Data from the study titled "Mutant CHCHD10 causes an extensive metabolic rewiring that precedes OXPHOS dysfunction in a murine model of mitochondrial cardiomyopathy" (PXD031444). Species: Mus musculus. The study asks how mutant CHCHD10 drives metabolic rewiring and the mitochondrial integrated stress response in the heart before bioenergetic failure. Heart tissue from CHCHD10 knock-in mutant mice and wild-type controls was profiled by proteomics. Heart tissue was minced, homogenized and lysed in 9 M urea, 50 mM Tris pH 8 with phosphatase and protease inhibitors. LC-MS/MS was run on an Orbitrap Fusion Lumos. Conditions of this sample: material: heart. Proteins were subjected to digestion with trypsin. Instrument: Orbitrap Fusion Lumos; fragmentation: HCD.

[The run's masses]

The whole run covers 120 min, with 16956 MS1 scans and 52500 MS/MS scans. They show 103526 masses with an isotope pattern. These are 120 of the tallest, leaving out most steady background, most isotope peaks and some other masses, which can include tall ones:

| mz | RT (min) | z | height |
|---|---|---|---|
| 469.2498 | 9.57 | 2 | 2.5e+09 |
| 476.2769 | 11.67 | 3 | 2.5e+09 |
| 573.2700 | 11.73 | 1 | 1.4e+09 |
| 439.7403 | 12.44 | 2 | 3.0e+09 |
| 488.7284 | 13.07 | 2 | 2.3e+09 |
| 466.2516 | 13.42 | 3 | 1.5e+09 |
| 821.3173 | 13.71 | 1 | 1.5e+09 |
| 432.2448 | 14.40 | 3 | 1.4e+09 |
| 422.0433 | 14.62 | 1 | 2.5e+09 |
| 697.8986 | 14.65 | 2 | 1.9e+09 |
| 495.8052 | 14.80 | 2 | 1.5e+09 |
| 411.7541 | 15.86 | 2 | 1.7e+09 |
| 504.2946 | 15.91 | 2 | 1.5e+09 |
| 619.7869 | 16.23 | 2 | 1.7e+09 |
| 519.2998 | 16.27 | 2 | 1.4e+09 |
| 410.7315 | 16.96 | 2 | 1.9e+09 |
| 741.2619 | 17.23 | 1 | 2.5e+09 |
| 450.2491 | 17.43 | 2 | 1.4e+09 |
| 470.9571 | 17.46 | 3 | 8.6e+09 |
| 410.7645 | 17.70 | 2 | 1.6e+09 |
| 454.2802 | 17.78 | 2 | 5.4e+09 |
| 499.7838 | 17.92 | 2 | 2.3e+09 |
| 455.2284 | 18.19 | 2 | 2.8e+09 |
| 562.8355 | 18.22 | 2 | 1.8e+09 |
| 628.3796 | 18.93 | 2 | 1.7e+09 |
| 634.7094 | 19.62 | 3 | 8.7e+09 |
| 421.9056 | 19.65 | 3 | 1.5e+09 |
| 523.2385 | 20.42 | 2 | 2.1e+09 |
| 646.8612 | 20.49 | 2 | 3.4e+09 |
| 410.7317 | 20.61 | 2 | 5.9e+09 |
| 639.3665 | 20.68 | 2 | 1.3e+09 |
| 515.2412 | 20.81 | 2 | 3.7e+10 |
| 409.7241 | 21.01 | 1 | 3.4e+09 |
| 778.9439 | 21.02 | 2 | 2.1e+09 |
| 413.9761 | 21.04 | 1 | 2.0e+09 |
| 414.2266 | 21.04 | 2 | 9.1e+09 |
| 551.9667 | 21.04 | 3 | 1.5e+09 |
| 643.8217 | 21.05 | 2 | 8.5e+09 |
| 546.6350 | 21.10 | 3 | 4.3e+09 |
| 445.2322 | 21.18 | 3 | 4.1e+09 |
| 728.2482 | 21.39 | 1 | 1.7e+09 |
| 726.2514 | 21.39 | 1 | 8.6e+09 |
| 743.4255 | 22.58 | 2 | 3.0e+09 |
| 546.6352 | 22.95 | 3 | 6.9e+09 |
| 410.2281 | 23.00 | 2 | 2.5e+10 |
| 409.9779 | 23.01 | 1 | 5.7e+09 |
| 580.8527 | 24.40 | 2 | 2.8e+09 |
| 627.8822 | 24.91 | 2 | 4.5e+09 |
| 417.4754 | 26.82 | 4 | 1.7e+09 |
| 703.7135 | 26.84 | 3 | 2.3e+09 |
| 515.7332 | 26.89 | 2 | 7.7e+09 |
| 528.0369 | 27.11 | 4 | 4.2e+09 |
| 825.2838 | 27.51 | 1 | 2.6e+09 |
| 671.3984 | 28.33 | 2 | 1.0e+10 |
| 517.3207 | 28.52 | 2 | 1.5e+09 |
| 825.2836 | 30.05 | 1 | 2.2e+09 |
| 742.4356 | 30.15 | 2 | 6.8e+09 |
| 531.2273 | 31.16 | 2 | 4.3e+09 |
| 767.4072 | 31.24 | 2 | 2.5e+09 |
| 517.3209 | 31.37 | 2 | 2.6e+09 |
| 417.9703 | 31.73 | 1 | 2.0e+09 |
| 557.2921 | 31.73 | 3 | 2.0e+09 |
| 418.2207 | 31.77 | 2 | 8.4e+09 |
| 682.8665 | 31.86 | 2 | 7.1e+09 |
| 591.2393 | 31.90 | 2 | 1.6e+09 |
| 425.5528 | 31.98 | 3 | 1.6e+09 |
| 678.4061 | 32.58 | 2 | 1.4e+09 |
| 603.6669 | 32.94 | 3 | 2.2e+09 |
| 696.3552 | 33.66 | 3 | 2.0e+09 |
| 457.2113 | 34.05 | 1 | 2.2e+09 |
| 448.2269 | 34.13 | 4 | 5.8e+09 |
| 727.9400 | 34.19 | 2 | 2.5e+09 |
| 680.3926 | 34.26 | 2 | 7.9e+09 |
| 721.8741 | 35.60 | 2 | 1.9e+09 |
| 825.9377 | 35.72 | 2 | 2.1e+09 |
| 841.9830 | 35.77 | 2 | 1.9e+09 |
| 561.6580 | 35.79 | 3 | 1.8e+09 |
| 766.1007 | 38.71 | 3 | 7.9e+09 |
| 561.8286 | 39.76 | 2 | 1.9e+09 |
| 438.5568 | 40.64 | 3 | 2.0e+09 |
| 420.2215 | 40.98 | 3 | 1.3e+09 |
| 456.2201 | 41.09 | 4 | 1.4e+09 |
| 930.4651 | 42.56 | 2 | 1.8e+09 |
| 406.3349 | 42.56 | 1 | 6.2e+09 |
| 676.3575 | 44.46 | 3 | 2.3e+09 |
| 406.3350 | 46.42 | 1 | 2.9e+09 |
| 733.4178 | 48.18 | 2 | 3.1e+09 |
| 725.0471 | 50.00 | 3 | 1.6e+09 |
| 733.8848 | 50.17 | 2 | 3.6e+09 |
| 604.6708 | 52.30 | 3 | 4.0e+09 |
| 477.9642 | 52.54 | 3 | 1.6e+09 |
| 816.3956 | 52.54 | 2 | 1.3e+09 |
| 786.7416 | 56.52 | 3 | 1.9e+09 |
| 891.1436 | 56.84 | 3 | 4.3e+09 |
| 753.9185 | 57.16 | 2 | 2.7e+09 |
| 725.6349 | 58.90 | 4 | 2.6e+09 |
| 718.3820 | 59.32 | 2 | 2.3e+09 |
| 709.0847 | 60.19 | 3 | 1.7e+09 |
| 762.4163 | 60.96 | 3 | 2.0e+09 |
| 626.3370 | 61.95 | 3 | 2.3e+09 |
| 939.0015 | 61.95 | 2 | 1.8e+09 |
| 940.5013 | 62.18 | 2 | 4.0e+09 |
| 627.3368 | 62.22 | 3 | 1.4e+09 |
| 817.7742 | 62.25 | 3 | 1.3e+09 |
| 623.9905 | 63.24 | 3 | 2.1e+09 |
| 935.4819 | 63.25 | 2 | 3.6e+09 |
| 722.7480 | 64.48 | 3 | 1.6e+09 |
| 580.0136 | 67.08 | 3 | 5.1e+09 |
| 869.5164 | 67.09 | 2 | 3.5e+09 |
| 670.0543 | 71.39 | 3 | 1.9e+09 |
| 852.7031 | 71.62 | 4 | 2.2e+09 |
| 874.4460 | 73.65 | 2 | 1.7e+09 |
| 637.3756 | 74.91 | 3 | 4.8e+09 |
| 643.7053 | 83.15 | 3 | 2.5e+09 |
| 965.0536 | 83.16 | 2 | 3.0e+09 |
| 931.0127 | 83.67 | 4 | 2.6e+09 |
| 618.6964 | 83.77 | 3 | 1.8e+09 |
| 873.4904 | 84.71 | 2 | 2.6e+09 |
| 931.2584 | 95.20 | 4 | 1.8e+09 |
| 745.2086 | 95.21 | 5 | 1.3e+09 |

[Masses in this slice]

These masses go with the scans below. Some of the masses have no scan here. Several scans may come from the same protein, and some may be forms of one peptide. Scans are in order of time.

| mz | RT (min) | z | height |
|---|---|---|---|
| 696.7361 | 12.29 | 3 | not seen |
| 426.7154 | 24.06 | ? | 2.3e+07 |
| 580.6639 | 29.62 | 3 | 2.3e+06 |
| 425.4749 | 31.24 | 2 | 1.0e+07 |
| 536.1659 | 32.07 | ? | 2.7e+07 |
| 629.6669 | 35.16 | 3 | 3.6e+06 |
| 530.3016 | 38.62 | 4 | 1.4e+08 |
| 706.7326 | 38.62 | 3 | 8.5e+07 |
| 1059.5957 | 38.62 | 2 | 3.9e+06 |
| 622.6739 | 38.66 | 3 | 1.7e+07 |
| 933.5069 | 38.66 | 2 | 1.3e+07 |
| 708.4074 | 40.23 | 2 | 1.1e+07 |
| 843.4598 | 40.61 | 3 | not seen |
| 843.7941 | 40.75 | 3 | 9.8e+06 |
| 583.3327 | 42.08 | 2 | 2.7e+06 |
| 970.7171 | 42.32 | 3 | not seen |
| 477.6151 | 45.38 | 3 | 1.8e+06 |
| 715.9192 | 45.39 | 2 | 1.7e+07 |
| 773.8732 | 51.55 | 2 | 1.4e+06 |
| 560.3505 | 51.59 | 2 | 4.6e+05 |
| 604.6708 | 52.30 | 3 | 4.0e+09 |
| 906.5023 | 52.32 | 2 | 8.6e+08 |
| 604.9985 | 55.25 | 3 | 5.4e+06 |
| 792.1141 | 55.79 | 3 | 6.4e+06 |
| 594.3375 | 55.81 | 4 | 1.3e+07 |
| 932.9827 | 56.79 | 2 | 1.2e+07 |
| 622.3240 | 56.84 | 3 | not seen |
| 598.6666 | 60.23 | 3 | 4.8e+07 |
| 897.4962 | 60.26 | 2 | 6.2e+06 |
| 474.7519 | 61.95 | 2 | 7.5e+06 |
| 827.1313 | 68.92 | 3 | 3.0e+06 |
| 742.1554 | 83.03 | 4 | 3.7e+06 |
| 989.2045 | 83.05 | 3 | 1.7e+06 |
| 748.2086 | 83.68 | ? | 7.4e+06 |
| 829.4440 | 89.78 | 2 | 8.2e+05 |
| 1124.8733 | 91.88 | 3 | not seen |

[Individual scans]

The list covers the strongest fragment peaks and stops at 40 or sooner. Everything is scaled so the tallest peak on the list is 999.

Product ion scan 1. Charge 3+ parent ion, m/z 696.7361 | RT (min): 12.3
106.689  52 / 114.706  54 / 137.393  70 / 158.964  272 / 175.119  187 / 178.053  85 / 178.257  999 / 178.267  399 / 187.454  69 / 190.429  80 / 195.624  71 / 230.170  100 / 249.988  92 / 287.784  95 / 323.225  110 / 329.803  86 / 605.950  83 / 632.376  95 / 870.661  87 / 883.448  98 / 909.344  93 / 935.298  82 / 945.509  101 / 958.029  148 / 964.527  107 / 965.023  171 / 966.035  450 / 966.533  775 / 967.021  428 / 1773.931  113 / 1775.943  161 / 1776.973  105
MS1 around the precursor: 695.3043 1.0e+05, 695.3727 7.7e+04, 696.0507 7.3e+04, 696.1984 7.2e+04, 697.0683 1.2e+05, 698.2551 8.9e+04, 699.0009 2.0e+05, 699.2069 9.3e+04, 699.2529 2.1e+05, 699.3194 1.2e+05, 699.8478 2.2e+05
Peaks accounted for: none made
Best hit: none found

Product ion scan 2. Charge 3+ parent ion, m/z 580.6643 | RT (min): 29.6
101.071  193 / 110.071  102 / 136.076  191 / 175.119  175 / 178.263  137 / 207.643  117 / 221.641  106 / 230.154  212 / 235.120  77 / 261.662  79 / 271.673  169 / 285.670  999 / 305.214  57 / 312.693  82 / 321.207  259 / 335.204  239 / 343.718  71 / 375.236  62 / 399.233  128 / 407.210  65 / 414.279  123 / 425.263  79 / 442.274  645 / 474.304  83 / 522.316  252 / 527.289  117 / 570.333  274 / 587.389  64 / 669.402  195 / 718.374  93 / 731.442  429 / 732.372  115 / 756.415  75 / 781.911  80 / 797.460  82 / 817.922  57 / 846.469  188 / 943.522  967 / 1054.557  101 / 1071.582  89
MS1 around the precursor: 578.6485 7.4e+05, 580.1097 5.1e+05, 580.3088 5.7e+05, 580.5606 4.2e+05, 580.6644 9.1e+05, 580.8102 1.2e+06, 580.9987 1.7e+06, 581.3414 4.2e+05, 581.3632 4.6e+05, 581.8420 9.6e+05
Peaks accounted for: Q immonium = 101.071, H immonium = 110.071, y_1 = 175.119, b_1 2+ = 221.641, b_2 2+ = 285.670, cleaved tag = 305.214, b_3 2+ = 335.204, y_3 = 375.236, b_4 2+ = 399.233, a_1 = 414.279, b_1 = 442.274, y_4 = 474.304, y_10-H2O 2+ = 527.289, b_2 = 570.333, y_5 = 587.389, b_3 = 669.402, y_7 = 731.442, b_4 = 797.460, y_8 = 846.469, y_9 = 943.522, y_10-NH3 = 1054.557, y_10 = 1071.582
Best hit: [TMTpro]-HQVQPDGSLVISR
Est. probability: 0.99

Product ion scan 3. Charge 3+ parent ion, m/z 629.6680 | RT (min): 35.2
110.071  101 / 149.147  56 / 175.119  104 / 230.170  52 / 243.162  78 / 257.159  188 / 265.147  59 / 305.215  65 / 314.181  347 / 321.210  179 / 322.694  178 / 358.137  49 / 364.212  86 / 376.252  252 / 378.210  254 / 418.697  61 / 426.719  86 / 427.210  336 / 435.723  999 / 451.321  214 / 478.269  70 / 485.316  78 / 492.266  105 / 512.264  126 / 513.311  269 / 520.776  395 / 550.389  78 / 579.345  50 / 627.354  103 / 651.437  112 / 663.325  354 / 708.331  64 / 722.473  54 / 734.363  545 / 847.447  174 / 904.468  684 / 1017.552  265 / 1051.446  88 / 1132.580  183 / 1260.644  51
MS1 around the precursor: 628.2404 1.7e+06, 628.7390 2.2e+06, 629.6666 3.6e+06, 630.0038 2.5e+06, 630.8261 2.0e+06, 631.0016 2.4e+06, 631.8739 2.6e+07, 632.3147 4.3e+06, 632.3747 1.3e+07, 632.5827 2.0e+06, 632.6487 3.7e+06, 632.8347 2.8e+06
Peaks accounted for: H immonium = 110.071, y_1 = 175.119, b_2 2+ = 257.159, cleaved tag = 305.215, b_3 2+ = 314.181, int. NQD = 358.137, b_1 = 376.252, b_4 2+ = 378.210, b_5-H2O 2+ = 426.719, b_5-NH3 2+ = 427.210, b_5 2+ = 435.723, a_2 = 485.316, b_6 2+ = 492.266, b_7-NH3 2+ = 512.264, b_2 = 513.311, b_7 2+ = 520.776, b_3 = 627.354, y_6 = 663.325, y_7 = 734.363, y_8 = 847.447, y_9 = 904.468, y_10 = 1017.552, y_11 = 1132.580, y_12 = 1260.644
Best hit: [TMTpro]-AHNQDLGLAGSC[Carbamidomethyl]LAR
Est. probability: 0.99

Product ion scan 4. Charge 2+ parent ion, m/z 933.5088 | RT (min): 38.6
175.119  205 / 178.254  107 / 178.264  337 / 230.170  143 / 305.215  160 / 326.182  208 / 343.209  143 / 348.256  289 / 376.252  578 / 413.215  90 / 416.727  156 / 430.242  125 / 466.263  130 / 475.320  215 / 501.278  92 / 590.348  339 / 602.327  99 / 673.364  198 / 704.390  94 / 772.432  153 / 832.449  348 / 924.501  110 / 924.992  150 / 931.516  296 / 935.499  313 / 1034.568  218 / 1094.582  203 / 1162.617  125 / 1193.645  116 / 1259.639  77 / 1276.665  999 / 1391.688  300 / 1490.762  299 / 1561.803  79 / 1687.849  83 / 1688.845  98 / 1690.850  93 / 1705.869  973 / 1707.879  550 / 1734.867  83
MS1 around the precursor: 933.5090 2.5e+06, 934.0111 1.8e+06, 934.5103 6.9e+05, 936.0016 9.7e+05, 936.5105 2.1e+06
Peaks accounted for: y_1 = 175.119, cleaved tag = 305.215, y_3-NH3 = 326.182, y_3 = 343.209, a_1 = 348.256, b_1 = 376.252, y_4-NH3 = 413.215, y_4 = 430.242, b_2 = 475.320, y_5 = 501.278, b_3 = 590.348, y_6 = 602.327, y_7 = 673.364, b_4 = 704.390, y_8 = 772.432, b_5 = 832.449, precursor-H2O 2+ = 924.501, precursor-NH3 2+ = 924.992, b_6 = 931.516, y_9 = 935.499, y_10 = 1034.568, b_7 = 1094.582, y_11 = 1162.617, b_8 = 1193.645, y_12-NH3 = 1259.639, y_12 = 1276.665, y_13 = 1391.688, y_14 = 1490.762
Best hit: [TMTpro]-AVDNQVYVATASPAR
Est. probability: 0.99

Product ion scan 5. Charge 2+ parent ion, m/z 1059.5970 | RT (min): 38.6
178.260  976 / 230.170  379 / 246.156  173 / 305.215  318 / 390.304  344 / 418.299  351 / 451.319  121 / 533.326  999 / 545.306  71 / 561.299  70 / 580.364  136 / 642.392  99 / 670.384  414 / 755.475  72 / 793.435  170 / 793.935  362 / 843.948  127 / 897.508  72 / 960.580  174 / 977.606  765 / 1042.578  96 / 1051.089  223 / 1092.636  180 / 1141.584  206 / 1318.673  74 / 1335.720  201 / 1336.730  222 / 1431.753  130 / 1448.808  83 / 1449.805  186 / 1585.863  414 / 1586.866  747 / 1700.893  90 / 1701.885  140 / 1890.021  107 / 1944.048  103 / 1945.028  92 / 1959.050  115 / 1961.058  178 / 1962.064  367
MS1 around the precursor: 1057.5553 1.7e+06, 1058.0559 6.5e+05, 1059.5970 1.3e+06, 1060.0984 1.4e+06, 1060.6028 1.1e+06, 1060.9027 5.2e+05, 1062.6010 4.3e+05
Peaks accounted for: cleaved tag = 305.215, a_1 = 390.304, b_1 = 418.299, y_1 = 451.319, b_2 = 533.326, y_2 = 580.364, a_3 = 642.392, b_3 = 670.384, y_10 2+ = 793.435, b_5 = 897.508, y_5-NH3 = 960.580, y_5 = 977.606, precursor-NH3 2+ = 1051.089, y_6 = 1092.636, b_7 = 1141.584, y_8 = 1335.720, y_8 iso1 = 1336.730, y_9 = 1448.808, y_10 = 1585.863, y_10 iso1 = 1586.866, y_11 = 1700.893, y_11 iso1 = 1701.885
Best hit: [TMTpro]-IDHLNEDQLREK[TMTpro]
Est. probability: 0.99

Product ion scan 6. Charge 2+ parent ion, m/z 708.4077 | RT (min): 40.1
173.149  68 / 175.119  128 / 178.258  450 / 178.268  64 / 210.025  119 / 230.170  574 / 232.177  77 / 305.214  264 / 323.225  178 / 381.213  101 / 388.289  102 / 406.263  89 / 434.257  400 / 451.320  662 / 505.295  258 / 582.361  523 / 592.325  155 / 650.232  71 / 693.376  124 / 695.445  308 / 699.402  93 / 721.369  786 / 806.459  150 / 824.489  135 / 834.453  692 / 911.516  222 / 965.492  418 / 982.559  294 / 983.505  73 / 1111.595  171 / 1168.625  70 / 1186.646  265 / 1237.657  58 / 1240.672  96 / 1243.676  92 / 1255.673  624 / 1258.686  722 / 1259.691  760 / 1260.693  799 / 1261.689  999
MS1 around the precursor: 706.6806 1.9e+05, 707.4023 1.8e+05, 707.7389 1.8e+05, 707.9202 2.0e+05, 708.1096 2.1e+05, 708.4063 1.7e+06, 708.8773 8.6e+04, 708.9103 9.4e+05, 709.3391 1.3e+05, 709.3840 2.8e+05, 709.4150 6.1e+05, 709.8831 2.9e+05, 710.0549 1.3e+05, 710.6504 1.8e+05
Peaks accounted for: cleaved tag = 305.214, a_1 = 406.263, b_1 = 434.257, y_1 = 451.320, b_2 = 505.295, y_2 = 582.361, b_3 = 592.325, a_4 = 693.376, y_3 = 695.445, precursor-H2O 2+ = 699.402, b_4 = 721.369, a_5 = 806.459, y_4 = 824.489, b_5 = 834.453, y_5 = 911.516, b_6 = 965.492, y_6 = 982.559
Best hit: [TMTpro]-EASEIMK[TMTpro]
Est. probability: 0.99

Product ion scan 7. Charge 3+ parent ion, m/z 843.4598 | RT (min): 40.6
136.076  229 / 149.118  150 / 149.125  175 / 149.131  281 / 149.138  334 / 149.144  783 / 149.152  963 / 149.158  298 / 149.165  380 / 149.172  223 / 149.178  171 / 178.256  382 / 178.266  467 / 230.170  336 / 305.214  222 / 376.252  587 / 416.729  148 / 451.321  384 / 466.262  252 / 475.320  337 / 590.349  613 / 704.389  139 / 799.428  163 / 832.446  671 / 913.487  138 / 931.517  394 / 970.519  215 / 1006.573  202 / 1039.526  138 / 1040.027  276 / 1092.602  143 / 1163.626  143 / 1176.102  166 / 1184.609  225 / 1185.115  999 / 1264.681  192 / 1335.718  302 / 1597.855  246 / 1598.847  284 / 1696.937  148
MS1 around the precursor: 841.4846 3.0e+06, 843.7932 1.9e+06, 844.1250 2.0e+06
Relative to scan 4, the neutral mass is about 662.35 Da heavier. The peaks in common include that scan's b_1, b_2, b_3, b_4, b_5 and b_6. Shifted by that mass: that scan's y_4 to 1092.602 (y_7 here), y_5 to 1163.626 (y_8 here), y_7 to 1335.718 (y_10 here), y_9 to 1597.855 (y_12 here), y_10 to 1696.937 (y_13 here).
Peaks accounted for: Y immonium = 136.076, cleaved tag = 305.214, b_1 = 376.252, y_1 = 451.321, b_2 = 475.320, b_3 = 590.349, b_4 = 704.389, y_12 2+ = 799.428, b_5 = 832.446, b_6 = 931.517, b_17 2+ = 1039.526, b_17 2+ iso1 = 1040.027, y_7 = 1092.602, y_8 = 1163.626, b_9 = 1264.681, y_10 = 1335.718, y_12 = 1597.855, y_12 iso1 = 1598.847, y_13 = 1696.937
Best hit: [TMTpro]-AVDNQVYVATASPARDDK[TMTpro]
Est. probability: 0.99

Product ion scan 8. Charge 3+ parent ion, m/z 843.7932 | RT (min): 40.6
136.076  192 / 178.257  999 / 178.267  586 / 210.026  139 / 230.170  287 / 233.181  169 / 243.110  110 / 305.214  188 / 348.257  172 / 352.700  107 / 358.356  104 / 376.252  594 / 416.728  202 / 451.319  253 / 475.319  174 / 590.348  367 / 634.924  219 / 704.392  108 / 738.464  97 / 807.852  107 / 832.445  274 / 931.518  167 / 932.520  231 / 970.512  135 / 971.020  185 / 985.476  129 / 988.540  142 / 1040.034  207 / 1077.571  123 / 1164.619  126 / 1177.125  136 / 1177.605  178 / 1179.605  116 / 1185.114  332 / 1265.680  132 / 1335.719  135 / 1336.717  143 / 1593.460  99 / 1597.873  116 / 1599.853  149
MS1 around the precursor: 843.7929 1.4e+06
Peaks accounted for: Y immonium = 136.076, cleaved tag = 305.214, a_1 = 348.257, b_1 = 376.252, y_1 = 451.319, b_2 = 475.319, b_3 = 590.348, b_4 = 704.392, b_5 = 832.445, b_6 = 931.518, b_6 iso1 = 932.520, y_6-NH3 = 988.540, y_10 = 1335.719, y_10 iso1 = 1336.717
Best hit: [TMTpro]-AVDNQVYVATASPARDDK[TMTpro] picked at isotope +1
Est. probability: 0.85
Competing matches: something else 0.15

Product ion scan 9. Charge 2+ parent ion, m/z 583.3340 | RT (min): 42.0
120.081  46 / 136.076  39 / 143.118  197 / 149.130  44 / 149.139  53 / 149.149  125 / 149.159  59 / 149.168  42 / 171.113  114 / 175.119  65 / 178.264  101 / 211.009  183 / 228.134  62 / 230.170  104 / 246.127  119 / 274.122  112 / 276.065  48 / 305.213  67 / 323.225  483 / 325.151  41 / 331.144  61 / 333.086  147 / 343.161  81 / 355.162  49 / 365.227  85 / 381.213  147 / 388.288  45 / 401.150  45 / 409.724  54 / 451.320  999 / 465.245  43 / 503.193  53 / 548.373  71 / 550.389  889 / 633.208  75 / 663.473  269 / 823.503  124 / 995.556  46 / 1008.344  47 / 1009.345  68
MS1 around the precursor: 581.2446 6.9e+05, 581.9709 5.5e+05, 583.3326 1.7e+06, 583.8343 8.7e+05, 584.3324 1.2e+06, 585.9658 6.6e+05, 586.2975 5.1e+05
Peaks accounted for: a_2 = 143.118, b_2 = 171.113, b_3 = 228.134, int. C[Carbamidomethyl]L-CO = 246.127, int. C[Carbamidomethyl]L = 274.122, int. DC[Carbamidomethyl] = 276.065, cleaved tag = 305.213, b_4-H2O = 325.151, int. GDC[Carbamidomethyl] = 333.086, b_4 = 343.161, y_1 = 451.320, b_5 = 503.193, y_2 = 550.389, y_3 = 663.473, y_4 = 823.503, y_6 = 995.556
Best hit: GLGDC[Carbamidomethyl]LVK[TMTpro]
Est. probability: 0.99

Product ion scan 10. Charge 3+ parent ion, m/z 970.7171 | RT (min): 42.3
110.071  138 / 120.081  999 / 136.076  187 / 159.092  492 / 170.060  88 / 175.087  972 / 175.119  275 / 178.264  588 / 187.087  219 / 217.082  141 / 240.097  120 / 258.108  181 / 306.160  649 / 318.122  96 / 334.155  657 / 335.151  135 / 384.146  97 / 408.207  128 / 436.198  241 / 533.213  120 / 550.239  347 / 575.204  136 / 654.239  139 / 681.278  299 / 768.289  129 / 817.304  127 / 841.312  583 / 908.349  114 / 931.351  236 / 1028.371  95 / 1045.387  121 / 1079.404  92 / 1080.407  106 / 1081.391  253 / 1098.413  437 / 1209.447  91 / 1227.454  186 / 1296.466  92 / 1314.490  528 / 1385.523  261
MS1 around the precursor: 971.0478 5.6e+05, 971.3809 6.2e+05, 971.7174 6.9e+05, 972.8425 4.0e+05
Peaks accounted for: H immonium = 110.071, F immonium = 120.081, Y immonium = 136.076, W immonium = 159.092, y_1 = 175.119, int. SE = 217.082, int. EQ-H2O = 240.097, int. EQ = 258.108, a_2 = 306.160, y_2-NH3 = 318.122, b_2 = 334.155, y_2 = 335.151, y_3 = 436.198, y_4-NH3 = 533.213, y_4 = 550.239, y_5 = 681.278, y_6 = 841.312, b_7 = 908.349, b_9 = 1079.404, y_8-H2O = 1080.407, y_8-NH3 = 1081.391, y_8 = 1098.413, y_9-H2O = 1209.447, y_9 = 1227.454, y_10-H2O = 1296.466, y_10 = 1314.490, y_11 = 1385.523
Best hit: FWYGGC[Carbamidomethyl]HGNANNFASEQEC[Carbamidomethyl]MNTC[Carbamidomethyl]R
Est. probability: 0.99

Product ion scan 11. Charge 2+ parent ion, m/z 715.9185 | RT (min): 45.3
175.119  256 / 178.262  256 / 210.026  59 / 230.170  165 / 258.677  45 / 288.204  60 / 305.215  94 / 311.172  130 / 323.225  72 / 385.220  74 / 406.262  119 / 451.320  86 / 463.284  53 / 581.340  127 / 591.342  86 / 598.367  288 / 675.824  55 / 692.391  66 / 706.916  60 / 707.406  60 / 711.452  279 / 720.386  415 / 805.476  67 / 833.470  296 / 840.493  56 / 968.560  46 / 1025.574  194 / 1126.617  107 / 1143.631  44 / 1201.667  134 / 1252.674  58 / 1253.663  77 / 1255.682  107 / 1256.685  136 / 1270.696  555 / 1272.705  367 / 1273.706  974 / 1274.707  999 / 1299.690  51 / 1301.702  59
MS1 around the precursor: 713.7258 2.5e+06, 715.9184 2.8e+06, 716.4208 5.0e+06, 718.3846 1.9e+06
Peaks accounted for: y_1 = 175.119, y_2 = 288.204, cleaved tag = 305.215, int. PVN = 311.172, y_3-NH3 = 385.220, b_1 = 406.262, b_2 = 463.284, y_5-NH3 = 581.340, b_3 = 591.342, y_5 = 598.367, a_4 = 692.391, precursor-H2O 2+ = 706.916, precursor-NH3 2+ = 707.406, y_6 = 711.452, b_4 = 720.386, a_5 = 805.476, b_5 = 833.470, y_7 = 840.493, y_8 = 968.560, y_9 = 1025.574, b_8-NH3 = 1126.617, b_8 = 1143.631
Best hit: [TMTpro]-TGQEIPVNLR
Est. probability: 0.99

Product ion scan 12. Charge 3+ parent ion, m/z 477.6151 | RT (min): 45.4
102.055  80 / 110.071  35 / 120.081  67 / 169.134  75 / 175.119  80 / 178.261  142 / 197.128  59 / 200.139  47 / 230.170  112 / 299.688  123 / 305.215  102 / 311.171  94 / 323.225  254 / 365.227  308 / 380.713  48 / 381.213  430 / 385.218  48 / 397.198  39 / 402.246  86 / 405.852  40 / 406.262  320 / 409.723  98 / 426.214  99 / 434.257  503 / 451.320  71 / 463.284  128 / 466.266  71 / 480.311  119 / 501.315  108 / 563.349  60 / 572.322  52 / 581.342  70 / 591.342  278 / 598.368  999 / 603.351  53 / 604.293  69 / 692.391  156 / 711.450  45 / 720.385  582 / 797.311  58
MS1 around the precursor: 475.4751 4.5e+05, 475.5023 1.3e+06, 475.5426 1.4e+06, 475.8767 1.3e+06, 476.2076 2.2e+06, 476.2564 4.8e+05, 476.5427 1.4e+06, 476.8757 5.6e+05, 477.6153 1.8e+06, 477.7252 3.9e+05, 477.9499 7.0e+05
Same neutral mass as scan 11, in a different charge state and at about the same time. The peaks in common include scan 11's b_1, b_2, b_3, b_4, y_1, y_5 and y_6.
Peaks accounted for: E immonium = 102.055, int. PV-CO = 169.134, y_1 = 175.119, int. PV = 197.128, y_5 2+ = 299.688, cleaved tag = 305.215, int. PVN = 311.171, y_3-NH3 = 385.218, y_3 = 402.246, b_1 = 406.262, b_2 = 463.284, y_4 = 501.315, a_3 = 563.349, y_5-NH3 = 581.342, b_3 = 591.342, y_5 = 598.368, a_4 = 692.391, y_6 = 711.450, b_4 = 720.385
Best hit: [TMTpro]-TGQEIPVNLR
Est. probability: 0.99

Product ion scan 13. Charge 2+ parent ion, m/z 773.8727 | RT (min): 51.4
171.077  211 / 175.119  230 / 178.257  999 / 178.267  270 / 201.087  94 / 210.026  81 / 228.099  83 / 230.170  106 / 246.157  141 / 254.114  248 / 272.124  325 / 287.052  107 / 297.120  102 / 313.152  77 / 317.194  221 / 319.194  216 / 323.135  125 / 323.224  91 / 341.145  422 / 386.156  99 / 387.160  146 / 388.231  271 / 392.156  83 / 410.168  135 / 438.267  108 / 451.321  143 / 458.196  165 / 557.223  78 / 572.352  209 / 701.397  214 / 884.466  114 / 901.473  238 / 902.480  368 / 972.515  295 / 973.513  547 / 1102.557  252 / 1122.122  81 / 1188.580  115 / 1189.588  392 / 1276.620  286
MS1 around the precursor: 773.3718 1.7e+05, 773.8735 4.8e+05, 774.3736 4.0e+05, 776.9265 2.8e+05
Peaks accounted for: b_2 = 171.077, y_1 = 175.119, y_2 = 246.157, b_3-H2O = 254.114, b_3 = 272.124, y_3 = 317.194, b_4-H2O = 341.145, y_4 = 388.231, b_6-H2O = 557.223, y_6 = 572.352, y_7 = 701.397, y_9 = 901.473, y_10 = 972.515, y_12 = 1188.580
Best hit: [Acetyl]-AGTSSEAEAEALAAAR
Est. probability: 0.99

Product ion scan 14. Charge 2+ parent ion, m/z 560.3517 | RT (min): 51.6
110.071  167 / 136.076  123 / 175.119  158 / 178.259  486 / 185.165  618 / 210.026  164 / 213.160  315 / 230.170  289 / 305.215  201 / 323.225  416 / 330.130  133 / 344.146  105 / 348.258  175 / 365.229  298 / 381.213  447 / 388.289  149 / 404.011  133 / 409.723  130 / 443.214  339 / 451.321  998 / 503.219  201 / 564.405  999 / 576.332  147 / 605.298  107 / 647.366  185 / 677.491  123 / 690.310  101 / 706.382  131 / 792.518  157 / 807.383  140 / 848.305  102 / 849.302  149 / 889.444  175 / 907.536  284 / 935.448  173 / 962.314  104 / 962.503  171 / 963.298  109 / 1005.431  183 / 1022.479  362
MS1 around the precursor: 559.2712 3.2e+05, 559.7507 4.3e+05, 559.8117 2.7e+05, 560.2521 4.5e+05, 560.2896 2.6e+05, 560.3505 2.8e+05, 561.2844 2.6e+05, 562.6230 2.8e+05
Peaks accounted for: a_2 = 185.165, b_2 = 213.160, cleaved tag = 305.215, int. VDD = 330.130, int. DDI = 344.146, b_4 = 443.214, y_1 = 451.321, y_2 = 564.405, y_3 = 677.491, y_4 = 792.518, y_5 = 907.536
Best hit: LVDDILK[TMTpro]
Est. probability: 0.99

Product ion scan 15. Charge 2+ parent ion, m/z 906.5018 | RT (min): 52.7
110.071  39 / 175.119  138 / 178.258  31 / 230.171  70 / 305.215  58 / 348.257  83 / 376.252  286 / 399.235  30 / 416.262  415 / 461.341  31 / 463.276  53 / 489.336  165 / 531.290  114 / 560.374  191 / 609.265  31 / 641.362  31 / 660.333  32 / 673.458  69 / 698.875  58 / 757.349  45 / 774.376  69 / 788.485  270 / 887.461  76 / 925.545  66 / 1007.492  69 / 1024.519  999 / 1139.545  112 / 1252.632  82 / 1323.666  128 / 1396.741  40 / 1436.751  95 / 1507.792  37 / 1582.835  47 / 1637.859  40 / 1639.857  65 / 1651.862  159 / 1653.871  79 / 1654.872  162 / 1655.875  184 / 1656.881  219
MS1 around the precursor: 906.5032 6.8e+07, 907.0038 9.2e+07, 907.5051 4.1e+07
Peaks accounted for: H immonium = 110.071, y_1 = 175.119, cleaved tag = 305.215, a_1 = 348.257, b_1 = 376.252, y_3-NH3 = 399.235, y_3 = 416.262, a_2 = 461.341, b_6 2+ = 463.276, b_2 = 489.336, y_4 = 531.290, b_3 = 560.374, b_9 2+ = 641.362, y_5 = 660.333, b_4 = 673.458, b_10 2+ = 698.875, y_6-NH3 = 757.349, y_6 = 774.376, b_5 = 788.485, y_7 = 887.461, b_6 = 925.545, y_8-NH3 = 1007.492, y_8 = 1024.519, y_9 = 1139.545, y_10 = 1252.632, y_11 = 1323.666, b_10 = 1396.741, y_12 = 1436.751
Best hit: [TMTpro]-ALAIDHLNEDQLR
Est. probability: 0.99

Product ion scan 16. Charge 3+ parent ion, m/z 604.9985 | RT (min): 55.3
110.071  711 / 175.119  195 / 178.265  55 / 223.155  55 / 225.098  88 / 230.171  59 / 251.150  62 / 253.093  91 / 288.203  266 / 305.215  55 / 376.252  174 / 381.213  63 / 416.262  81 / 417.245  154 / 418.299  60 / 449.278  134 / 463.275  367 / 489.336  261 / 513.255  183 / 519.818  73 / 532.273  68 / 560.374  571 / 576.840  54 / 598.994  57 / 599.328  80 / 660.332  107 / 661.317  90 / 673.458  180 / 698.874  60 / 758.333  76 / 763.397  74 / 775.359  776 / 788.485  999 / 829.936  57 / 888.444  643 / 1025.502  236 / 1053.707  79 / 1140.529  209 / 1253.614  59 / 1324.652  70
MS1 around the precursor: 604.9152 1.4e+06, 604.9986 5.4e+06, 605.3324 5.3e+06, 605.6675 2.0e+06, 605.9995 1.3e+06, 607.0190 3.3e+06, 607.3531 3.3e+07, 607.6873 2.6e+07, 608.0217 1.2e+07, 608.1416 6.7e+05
Compared with scan 15, the neutral mass is about 0.98 Da heavier. The peaks in common include scan 15's b_1, b_2, b_3, b_4, b_5, b_6 2+, b_10 2+ and y_1. Moved by the same mass: that scan's y_3 to 417.245, y_4 to 532.273, y_5 to 661.317, y_6 to 775.359, y_7 to 888.444.
Peaks accounted for: H immonium = 110.071, y_1 = 175.119, int. HL-CO = 223.155, int. DH-CO = 225.098, int. HL = 251.150, int. DH = 253.093, y_2 = 288.203, cleaved tag = 305.215, b_1 = 376.252, y_3 = 417.245, b_6 2+ = 463.275, b_2 = 489.336, y_8 2+ = 513.255, b_7 2+ = 519.818, y_4 = 532.273, b_3 = 560.374, b_8 2+ = 576.840, precursor-H2O 3+ = 598.994, precursor-NH3 3+ = 599.328, y_5 = 661.317, b_4 = 673.458, b_10 2+ = 698.874, y_6-NH3 = 758.333, b_11 2+ = 763.397, y_6 = 775.359, b_5 = 788.485, y_7 = 888.444, y_8 = 1025.502, y_9 = 1140.529, y_10 = 1253.614, y_11 = 1324.652
Best hit: [TMTpro]-ALAIDHLNEDQ[Deamidated]LR
Est. probability: 0.99

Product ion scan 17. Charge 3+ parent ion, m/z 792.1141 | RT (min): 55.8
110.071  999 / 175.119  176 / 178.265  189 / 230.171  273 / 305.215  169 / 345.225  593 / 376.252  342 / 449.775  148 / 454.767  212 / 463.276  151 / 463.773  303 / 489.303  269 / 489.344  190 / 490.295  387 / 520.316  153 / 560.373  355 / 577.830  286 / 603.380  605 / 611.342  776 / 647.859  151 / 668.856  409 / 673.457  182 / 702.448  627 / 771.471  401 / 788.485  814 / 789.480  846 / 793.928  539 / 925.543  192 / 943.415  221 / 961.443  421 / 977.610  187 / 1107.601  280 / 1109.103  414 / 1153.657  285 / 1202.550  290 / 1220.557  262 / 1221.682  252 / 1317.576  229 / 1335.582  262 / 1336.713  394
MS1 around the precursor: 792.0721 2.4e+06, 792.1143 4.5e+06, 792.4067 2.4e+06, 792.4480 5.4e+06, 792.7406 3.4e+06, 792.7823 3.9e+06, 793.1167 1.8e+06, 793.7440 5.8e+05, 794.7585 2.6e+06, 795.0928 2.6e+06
Compared with scan 16, this peptide measures about 561.35 Da heavier. Recurring here: scan 16's b_1, b_3, b_4, b_5 and b_6 2+. Shifted by that mass, divided by the ion's charge: scan 16's y_6 to 1336.713 (y_8 here), y_8 2+ to 793.928 (y_10 2+ here).
Peaks accounted for: H immonium = 110.071, cleaved tag = 305.215, b_1 = 376.252, b_6 2+ = 463.276, y_5 2+ = 489.303, b_3 = 560.373, y_7 2+ = 611.342, y_8 2+ = 668.856, b_4 = 673.457, b_5 = 788.485, y_10 2+ = 793.928, b_6 = 925.543, y_5 = 977.610, b_8 = 1153.657, y_7 = 1221.682, y_8 = 1336.713
Best hit: [TMTpro]-ALAIDHLN[Deamidated]EDQLREK[TMTpro]
Est. probability: 0.99

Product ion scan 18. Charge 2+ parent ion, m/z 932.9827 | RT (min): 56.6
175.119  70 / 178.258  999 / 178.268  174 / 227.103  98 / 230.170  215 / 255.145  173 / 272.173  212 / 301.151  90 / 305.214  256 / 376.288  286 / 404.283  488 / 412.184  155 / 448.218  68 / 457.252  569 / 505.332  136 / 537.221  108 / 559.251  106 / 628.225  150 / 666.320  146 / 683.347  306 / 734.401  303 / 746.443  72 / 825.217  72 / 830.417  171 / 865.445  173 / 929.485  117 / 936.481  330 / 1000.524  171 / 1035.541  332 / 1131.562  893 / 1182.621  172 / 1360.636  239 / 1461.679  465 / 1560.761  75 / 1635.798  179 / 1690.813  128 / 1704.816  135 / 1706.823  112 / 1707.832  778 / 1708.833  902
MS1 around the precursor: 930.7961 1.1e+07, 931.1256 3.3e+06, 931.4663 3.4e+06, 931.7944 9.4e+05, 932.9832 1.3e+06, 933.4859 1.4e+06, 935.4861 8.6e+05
Peaks accounted for: y_1 = 175.119, int. PE = 227.103, y_2-NH3 = 255.145, y_2 = 272.173, cleaved tag = 305.214, a_1 = 376.288, b_1 = 404.283, int. PEGQ = 412.184, y_4 = 457.252, b_2 = 505.332, y_6-NH3 = 666.320, y_6 = 683.347, b_5 = 734.401, y_7 = 830.417, b_6 = 865.445, y_8 = 929.485, b_7 = 936.481, y_9 = 1000.524, b_8 = 1035.541, y_10 = 1131.562, b_9 = 1182.621, y_13 = 1360.636, y_14 = 1461.679
Best hit: [TMTpro]-VTGGDMAVFPEGQPR
Est. probability: 0.99

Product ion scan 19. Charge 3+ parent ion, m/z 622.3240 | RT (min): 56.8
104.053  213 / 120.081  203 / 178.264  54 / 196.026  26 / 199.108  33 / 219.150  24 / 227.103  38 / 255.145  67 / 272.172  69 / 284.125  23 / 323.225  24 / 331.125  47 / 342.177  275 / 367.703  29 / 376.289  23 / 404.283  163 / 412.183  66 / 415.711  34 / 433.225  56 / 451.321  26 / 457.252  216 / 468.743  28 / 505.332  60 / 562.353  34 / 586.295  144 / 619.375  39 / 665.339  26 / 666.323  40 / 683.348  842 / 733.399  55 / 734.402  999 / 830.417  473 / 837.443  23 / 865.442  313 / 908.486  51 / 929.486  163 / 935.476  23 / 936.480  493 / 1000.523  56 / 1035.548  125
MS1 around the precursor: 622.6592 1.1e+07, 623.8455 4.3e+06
Same neutral mass as scan 18, in a different charge state and at about the same time. Shared peaks include that scan's b_7, b_8, y_2, y_4, y_6, y_7, y_8 and y_9.
Peaks accounted for: M immonium = 104.053, F immonium = 120.081, int. PE-CO = 199.108, int. PE = 227.103, y_2-NH3 = 255.145, y_2 = 272.172, int. PEG = 284.125, int. TGGD = 331.125, y_6 2+ = 342.177, a_1 = 376.289, b_1 = 404.283, int. PEGQ = 412.183, y_7 2+ = 415.711, y_4 = 457.252, b_2 = 505.332, b_3 = 562.353, y_5 = 586.295, b_4 = 619.375, y_6-H2O = 665.339, y_6-NH3 = 666.323, y_6 = 683.348, b_5 = 734.402, y_7 = 830.417, a_6 = 837.443, b_6 = 865.442, a_7 = 908.486, y_8 = 929.486, b_7 = 936.480, y_9 = 1000.523, b_8 = 1035.548
Best hit: [TMTpro]-VTGGDMAVFPEGQPR
Est. probability: 0.99

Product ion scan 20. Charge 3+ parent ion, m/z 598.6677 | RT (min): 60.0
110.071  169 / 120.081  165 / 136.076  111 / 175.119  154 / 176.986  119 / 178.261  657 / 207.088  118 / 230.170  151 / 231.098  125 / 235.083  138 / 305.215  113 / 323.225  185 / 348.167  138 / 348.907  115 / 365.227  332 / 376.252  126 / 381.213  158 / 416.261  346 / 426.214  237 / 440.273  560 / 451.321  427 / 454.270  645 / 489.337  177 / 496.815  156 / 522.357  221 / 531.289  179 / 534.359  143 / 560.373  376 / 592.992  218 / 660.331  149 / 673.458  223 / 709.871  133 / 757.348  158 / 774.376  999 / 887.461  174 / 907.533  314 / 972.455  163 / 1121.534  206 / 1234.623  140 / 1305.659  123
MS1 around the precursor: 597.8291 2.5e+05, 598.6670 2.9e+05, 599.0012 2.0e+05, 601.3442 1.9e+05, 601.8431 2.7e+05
Compared with scan 15, the neutral mass is about 18.01 Da lighter. Shared peaks include that scan's b_3, b_4, y_1, y_3, y_4, y_5, y_6 and y_7. Moved by the same mass, divided by the ion's charge: that scan's b_6 to 907.533, b_6 2+ to 454.270, y_9 to 1121.534, y_10 to 1234.623, y_11 to 1305.659.
Peaks accounted for: H immonium = 110.071, y_1 = 175.119, int. D[Dehydrated]H-CO = 207.088, int. D[Dehydrated]H = 235.083, cleaved tag = 305.215, int. ID[Dehydrated]H = 348.167, b_1 = 376.252, y_3 = 416.261, b_6 2+ = 454.270, b_2 = 489.337, y_4 = 531.289, b_3 = 560.373, precursor-NH3 3+ = 592.992, y_5 = 660.331, b_4 = 673.458, y_12 2+ = 709.871, y_6-NH3 = 757.348, y_6 = 774.376, y_7 = 887.461, b_6 = 907.533, y_9 = 1121.534, y_10 = 1234.623, y_11 = 1305.659
Best hit: [TMTpro]-ALAID[Dehydrated]HLNEDQLR
Est. probability: 0.90

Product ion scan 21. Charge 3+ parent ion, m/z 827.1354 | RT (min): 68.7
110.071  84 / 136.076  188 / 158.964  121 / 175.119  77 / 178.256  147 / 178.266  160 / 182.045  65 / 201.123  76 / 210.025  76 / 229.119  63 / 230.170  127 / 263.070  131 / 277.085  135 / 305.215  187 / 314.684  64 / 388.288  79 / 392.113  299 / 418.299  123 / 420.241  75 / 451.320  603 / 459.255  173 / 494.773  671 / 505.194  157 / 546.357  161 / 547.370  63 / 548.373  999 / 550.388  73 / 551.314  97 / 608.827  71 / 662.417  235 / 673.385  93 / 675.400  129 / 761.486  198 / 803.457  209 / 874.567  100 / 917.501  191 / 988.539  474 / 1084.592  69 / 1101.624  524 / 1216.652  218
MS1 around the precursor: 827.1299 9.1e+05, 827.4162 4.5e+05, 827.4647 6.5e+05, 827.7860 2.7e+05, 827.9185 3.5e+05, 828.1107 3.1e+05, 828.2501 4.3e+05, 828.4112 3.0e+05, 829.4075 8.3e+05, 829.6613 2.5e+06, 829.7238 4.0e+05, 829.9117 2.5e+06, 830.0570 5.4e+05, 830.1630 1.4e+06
Peaks accounted for: int. ID-CO = 201.123, int. ID = 229.119, int. DM[Oxidation] = 263.070, int. M[Oxidation]E = 277.085, cleaved tag = 305.215, int. DM[Oxidation]E = 392.113, b_1 = 418.299, y_1 = 451.320, int. IDM[Oxidation]E = 505.194, b_2 = 546.357, y_2 = 548.373, y_3 = 662.417, b_3 = 675.400, y_4 = 761.486, b_4 = 803.457, y_5 = 874.567, b_5 = 917.501, b_6 = 988.539, b_7-NH3 = 1084.592, b_7 = 1101.624, b_8 = 1216.652
Best hit: [TMTpro]-LQEQNAIDM[Oxidation]EIIVNPK[TMTpro]
Est. probability: 0.90

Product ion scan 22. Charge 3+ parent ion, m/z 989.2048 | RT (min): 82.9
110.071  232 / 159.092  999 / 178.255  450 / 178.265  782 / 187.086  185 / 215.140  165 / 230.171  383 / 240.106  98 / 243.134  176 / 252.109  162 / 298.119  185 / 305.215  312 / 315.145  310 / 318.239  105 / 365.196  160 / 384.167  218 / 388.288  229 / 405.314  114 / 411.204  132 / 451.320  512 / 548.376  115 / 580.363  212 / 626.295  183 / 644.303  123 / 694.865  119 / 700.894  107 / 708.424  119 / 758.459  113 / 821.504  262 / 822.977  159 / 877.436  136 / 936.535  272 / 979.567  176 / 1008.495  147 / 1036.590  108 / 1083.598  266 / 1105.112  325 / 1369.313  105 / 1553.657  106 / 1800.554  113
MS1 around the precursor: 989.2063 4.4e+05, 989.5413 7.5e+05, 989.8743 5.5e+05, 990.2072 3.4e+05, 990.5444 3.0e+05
Peaks accounted for: H immonium = 110.071, W immonium = 159.092, a_2 = 215.140, b_2 = 243.134, int. HN = 252.109, cleaved tag = 305.215, int. WQ = 315.145, int. IHN = 365.196, b_3-H2O = 411.204, y_1 = 451.320, y_2 = 580.363, b_5-H2O = 626.295, b_5 = 644.303, y_3 = 708.424, y_7 2+ = 758.459, y_4 = 821.504, y_8 2+ = 822.977, b_7-NH3 = 877.436, y_5 = 936.535, y_11 2+ = 979.567, b_8 = 1008.495, y_12 2+ = 1036.590, y_6 = 1083.598, y_13 2+ = 1105.112
Best hit: ELWQSIHNLEAEK[TMTpro]FDLQEK[TMTpro]
Est. probability: 0.99

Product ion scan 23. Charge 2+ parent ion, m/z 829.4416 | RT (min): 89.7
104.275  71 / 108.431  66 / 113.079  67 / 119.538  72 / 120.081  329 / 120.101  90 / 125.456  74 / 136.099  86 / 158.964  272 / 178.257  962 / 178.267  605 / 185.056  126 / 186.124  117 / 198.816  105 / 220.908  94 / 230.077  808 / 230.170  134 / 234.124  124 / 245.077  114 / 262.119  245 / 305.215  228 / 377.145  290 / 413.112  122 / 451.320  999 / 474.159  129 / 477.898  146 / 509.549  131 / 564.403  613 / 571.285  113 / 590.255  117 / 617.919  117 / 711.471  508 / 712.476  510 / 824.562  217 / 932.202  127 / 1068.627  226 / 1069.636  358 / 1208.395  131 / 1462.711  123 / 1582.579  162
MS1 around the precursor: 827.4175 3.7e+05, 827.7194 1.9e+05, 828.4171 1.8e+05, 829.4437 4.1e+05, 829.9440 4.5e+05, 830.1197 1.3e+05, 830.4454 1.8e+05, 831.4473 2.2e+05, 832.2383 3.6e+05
Peaks accounted for: F immonium = 120.081, b_2 = 230.077, int. NF-CO = 234.124, int. DE = 245.077, int. NF = 262.119, cleaved tag = 305.215, b_3 = 377.145, y_1 = 451.320, b_4-NH3 = 474.159, y_2 = 564.403, b_5 = 590.255, y_3 = 711.471, y_4 = 824.562, y_6 = 1068.627
Best hit: DNFNVDEIFLK[TMTpro]
Est. probability: 0.99

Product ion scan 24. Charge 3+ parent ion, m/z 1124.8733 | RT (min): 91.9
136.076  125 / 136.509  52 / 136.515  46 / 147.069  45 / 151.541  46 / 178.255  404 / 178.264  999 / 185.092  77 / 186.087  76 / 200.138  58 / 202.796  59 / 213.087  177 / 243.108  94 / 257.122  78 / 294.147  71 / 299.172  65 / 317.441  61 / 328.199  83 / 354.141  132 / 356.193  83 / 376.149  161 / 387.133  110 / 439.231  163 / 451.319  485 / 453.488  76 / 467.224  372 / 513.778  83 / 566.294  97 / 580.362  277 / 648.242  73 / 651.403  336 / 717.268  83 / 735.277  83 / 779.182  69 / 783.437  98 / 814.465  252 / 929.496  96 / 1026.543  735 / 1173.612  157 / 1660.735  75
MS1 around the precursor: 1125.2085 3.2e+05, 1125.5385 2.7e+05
Peaks accounted for: Y immonium = 136.076, int. SP = 185.092, b_2 = 186.087, int. PD = 213.087, int. GAN = 243.108, b_3 = 257.122, int. ANI = 299.172, b_4-NH3 = 354.141, int. GANI = 356.193, int. PDY = 376.149, int. PEC[Carbamidomethyl] = 387.133, y_1 = 451.319, b_5-NH3 = 467.224, y_6 2+ = 513.778, b_6-NH3 = 566.294, y_2 = 580.362, int. PEC[Carbamidomethyl]FN = 648.242, y_3 = 651.403, int. PEC[Carbamidomethyl]FNS = 735.277, b_8 = 783.437, y_4 = 814.465, y_5 = 929.496, y_6 = 1026.543, y_7 = 1173.612
Best hit: QGANIVSLPEC[Carbamidomethyl]FNSPYGTTYFPDYAEK[TMTpro]
Est. probability: 0.90

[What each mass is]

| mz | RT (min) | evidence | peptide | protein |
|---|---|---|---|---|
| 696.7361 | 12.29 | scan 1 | no label | - |
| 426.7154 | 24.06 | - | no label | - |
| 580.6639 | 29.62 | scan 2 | [TMTpro]-HQVQPDGSLVISR | Papln |
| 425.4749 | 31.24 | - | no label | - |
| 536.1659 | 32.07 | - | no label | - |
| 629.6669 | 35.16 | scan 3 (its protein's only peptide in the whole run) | [TMTpro]-AHNQDLGLAGSC[Carbamidomethyl]LAR | Col4a2 (rests on one peptide) |
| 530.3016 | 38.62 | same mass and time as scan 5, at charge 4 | [TMTpro]-IDHLNEDQLREK[TMTpro] | Tnnt2 |
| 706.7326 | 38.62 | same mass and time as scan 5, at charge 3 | [TMTpro]-IDHLNEDQLREK[TMTpro] | Tnnt2 |
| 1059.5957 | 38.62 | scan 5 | [TMTpro]-IDHLNEDQLREK[TMTpro] | Tnnt2 |
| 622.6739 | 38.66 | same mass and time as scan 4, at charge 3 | [TMTpro]-AVDNQVYVATASPAR | Nit2 |
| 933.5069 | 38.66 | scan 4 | [TMTpro]-AVDNQVYVATASPAR | Nit2 |
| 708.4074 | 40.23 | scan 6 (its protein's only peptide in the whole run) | [TMTpro]-EASEIMK[TMTpro] | Mapkapk2 (rests on one peptide) |
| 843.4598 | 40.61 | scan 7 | [TMTpro]-AVDNQVYVATASPARDDK[TMTpro] | Nit2 |
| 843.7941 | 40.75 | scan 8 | [TMTpro]-AVDNQVYVATASPARDDK[TMTpro] picked at isotope +1 | Nit2 |
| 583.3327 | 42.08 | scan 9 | GLGDC[Carbamidomethyl]LVK[TMTpro] | Slc25a5 |
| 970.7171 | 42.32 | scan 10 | FWYGGC[Carbamidomethyl]HGNANNFASEQEC[Carbamidomethyl]MNTC[Carbamidomethyl]R | Papln |
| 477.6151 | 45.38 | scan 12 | [TMTpro]-TGQEIPVNLR | Cndp2 |
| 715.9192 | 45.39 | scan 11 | [TMTpro]-TGQEIPVNLR | Cndp2 |
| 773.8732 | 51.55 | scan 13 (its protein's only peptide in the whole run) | [Acetyl]-AGTSSEAEAEALAAAR | Tp53rkb (rests on one peptide) |
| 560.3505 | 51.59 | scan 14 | LVDDILK[TMTpro] | Rab12 |
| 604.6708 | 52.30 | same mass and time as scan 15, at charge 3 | [TMTpro]-ALAIDHLNEDQLR | Tnnt2 |
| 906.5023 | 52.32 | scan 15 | [TMTpro]-ALAIDHLNEDQLR | Tnnt2 |
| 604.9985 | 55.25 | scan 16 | [TMTpro]-ALAIDHLNEDQ[Deamidated]LR | Tnnt2 |
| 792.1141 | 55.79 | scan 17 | [TMTpro]-ALAIDHLN[Deamidated]EDQLREK[TMTpro] | Tnnt2 |
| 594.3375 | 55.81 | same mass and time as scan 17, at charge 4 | [TMTpro]-ALAIDHLN[Deamidated]EDQLREK[TMTpro] | Tnnt2 |
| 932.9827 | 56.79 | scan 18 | [TMTpro]-VTGGDMAVFPEGQPR | Papln |
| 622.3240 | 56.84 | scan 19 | [TMTpro]-VTGGDMAVFPEGQPR | Papln |
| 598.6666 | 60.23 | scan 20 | [TMTpro]-ALAID[Dehydrated]HLNEDQLR | Tnnt2 |
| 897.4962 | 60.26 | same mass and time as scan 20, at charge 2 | [TMTpro]-ALAID[Dehydrated]HLNEDQLR | Tnnt2 |
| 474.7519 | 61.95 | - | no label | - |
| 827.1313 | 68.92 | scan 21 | [TMTpro]-LQEQNAIDM[Oxidation]EIIVNPK[TMTpro] | Ugp2 |
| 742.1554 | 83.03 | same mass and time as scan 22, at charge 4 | ELWQSIHNLEAEK[TMTpro]FDLQEK[TMTpro] | Tnnt2 |
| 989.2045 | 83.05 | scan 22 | ELWQSIHNLEAEK[TMTpro]FDLQEK[TMTpro] | Tnnt2 |
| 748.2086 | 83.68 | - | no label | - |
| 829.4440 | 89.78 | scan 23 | DNFNVDEIFLK[TMTpro] | Rab12 |
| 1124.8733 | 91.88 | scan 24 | QGANIVSLPEC[Carbamidomethyl]FNSPYGTTYFPDYAEK[TMTpro] | Nit2 |

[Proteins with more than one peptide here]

- Scans 2, 10, 18 and 19: 3 peptides of Papilin (Papln, Q9EPX2). These scans cover residues 778-801, 989-1003 and 1089-1101 of its 1280 residues.
- Scans 4, 7, 8 and 24: 3 peptides of Omega-amidase NIT2 (Nit2, Q9JHW2). These scans cover residues 34-60 and 196-213 of its 276 residues.
- Scans 5, 15, 16, 17, 20 and 22: 4 peptides of Troponin T, cardiac muscle (Tnnt2, P50752). These scans cover residues 231-245 and 248-266 of its 301 residues.
- Scans 14 and 23: 2 peptides of Ras-related protein Rab-12 (Rab12, P35283). These scans cover residues 188-205 of its 243 residues.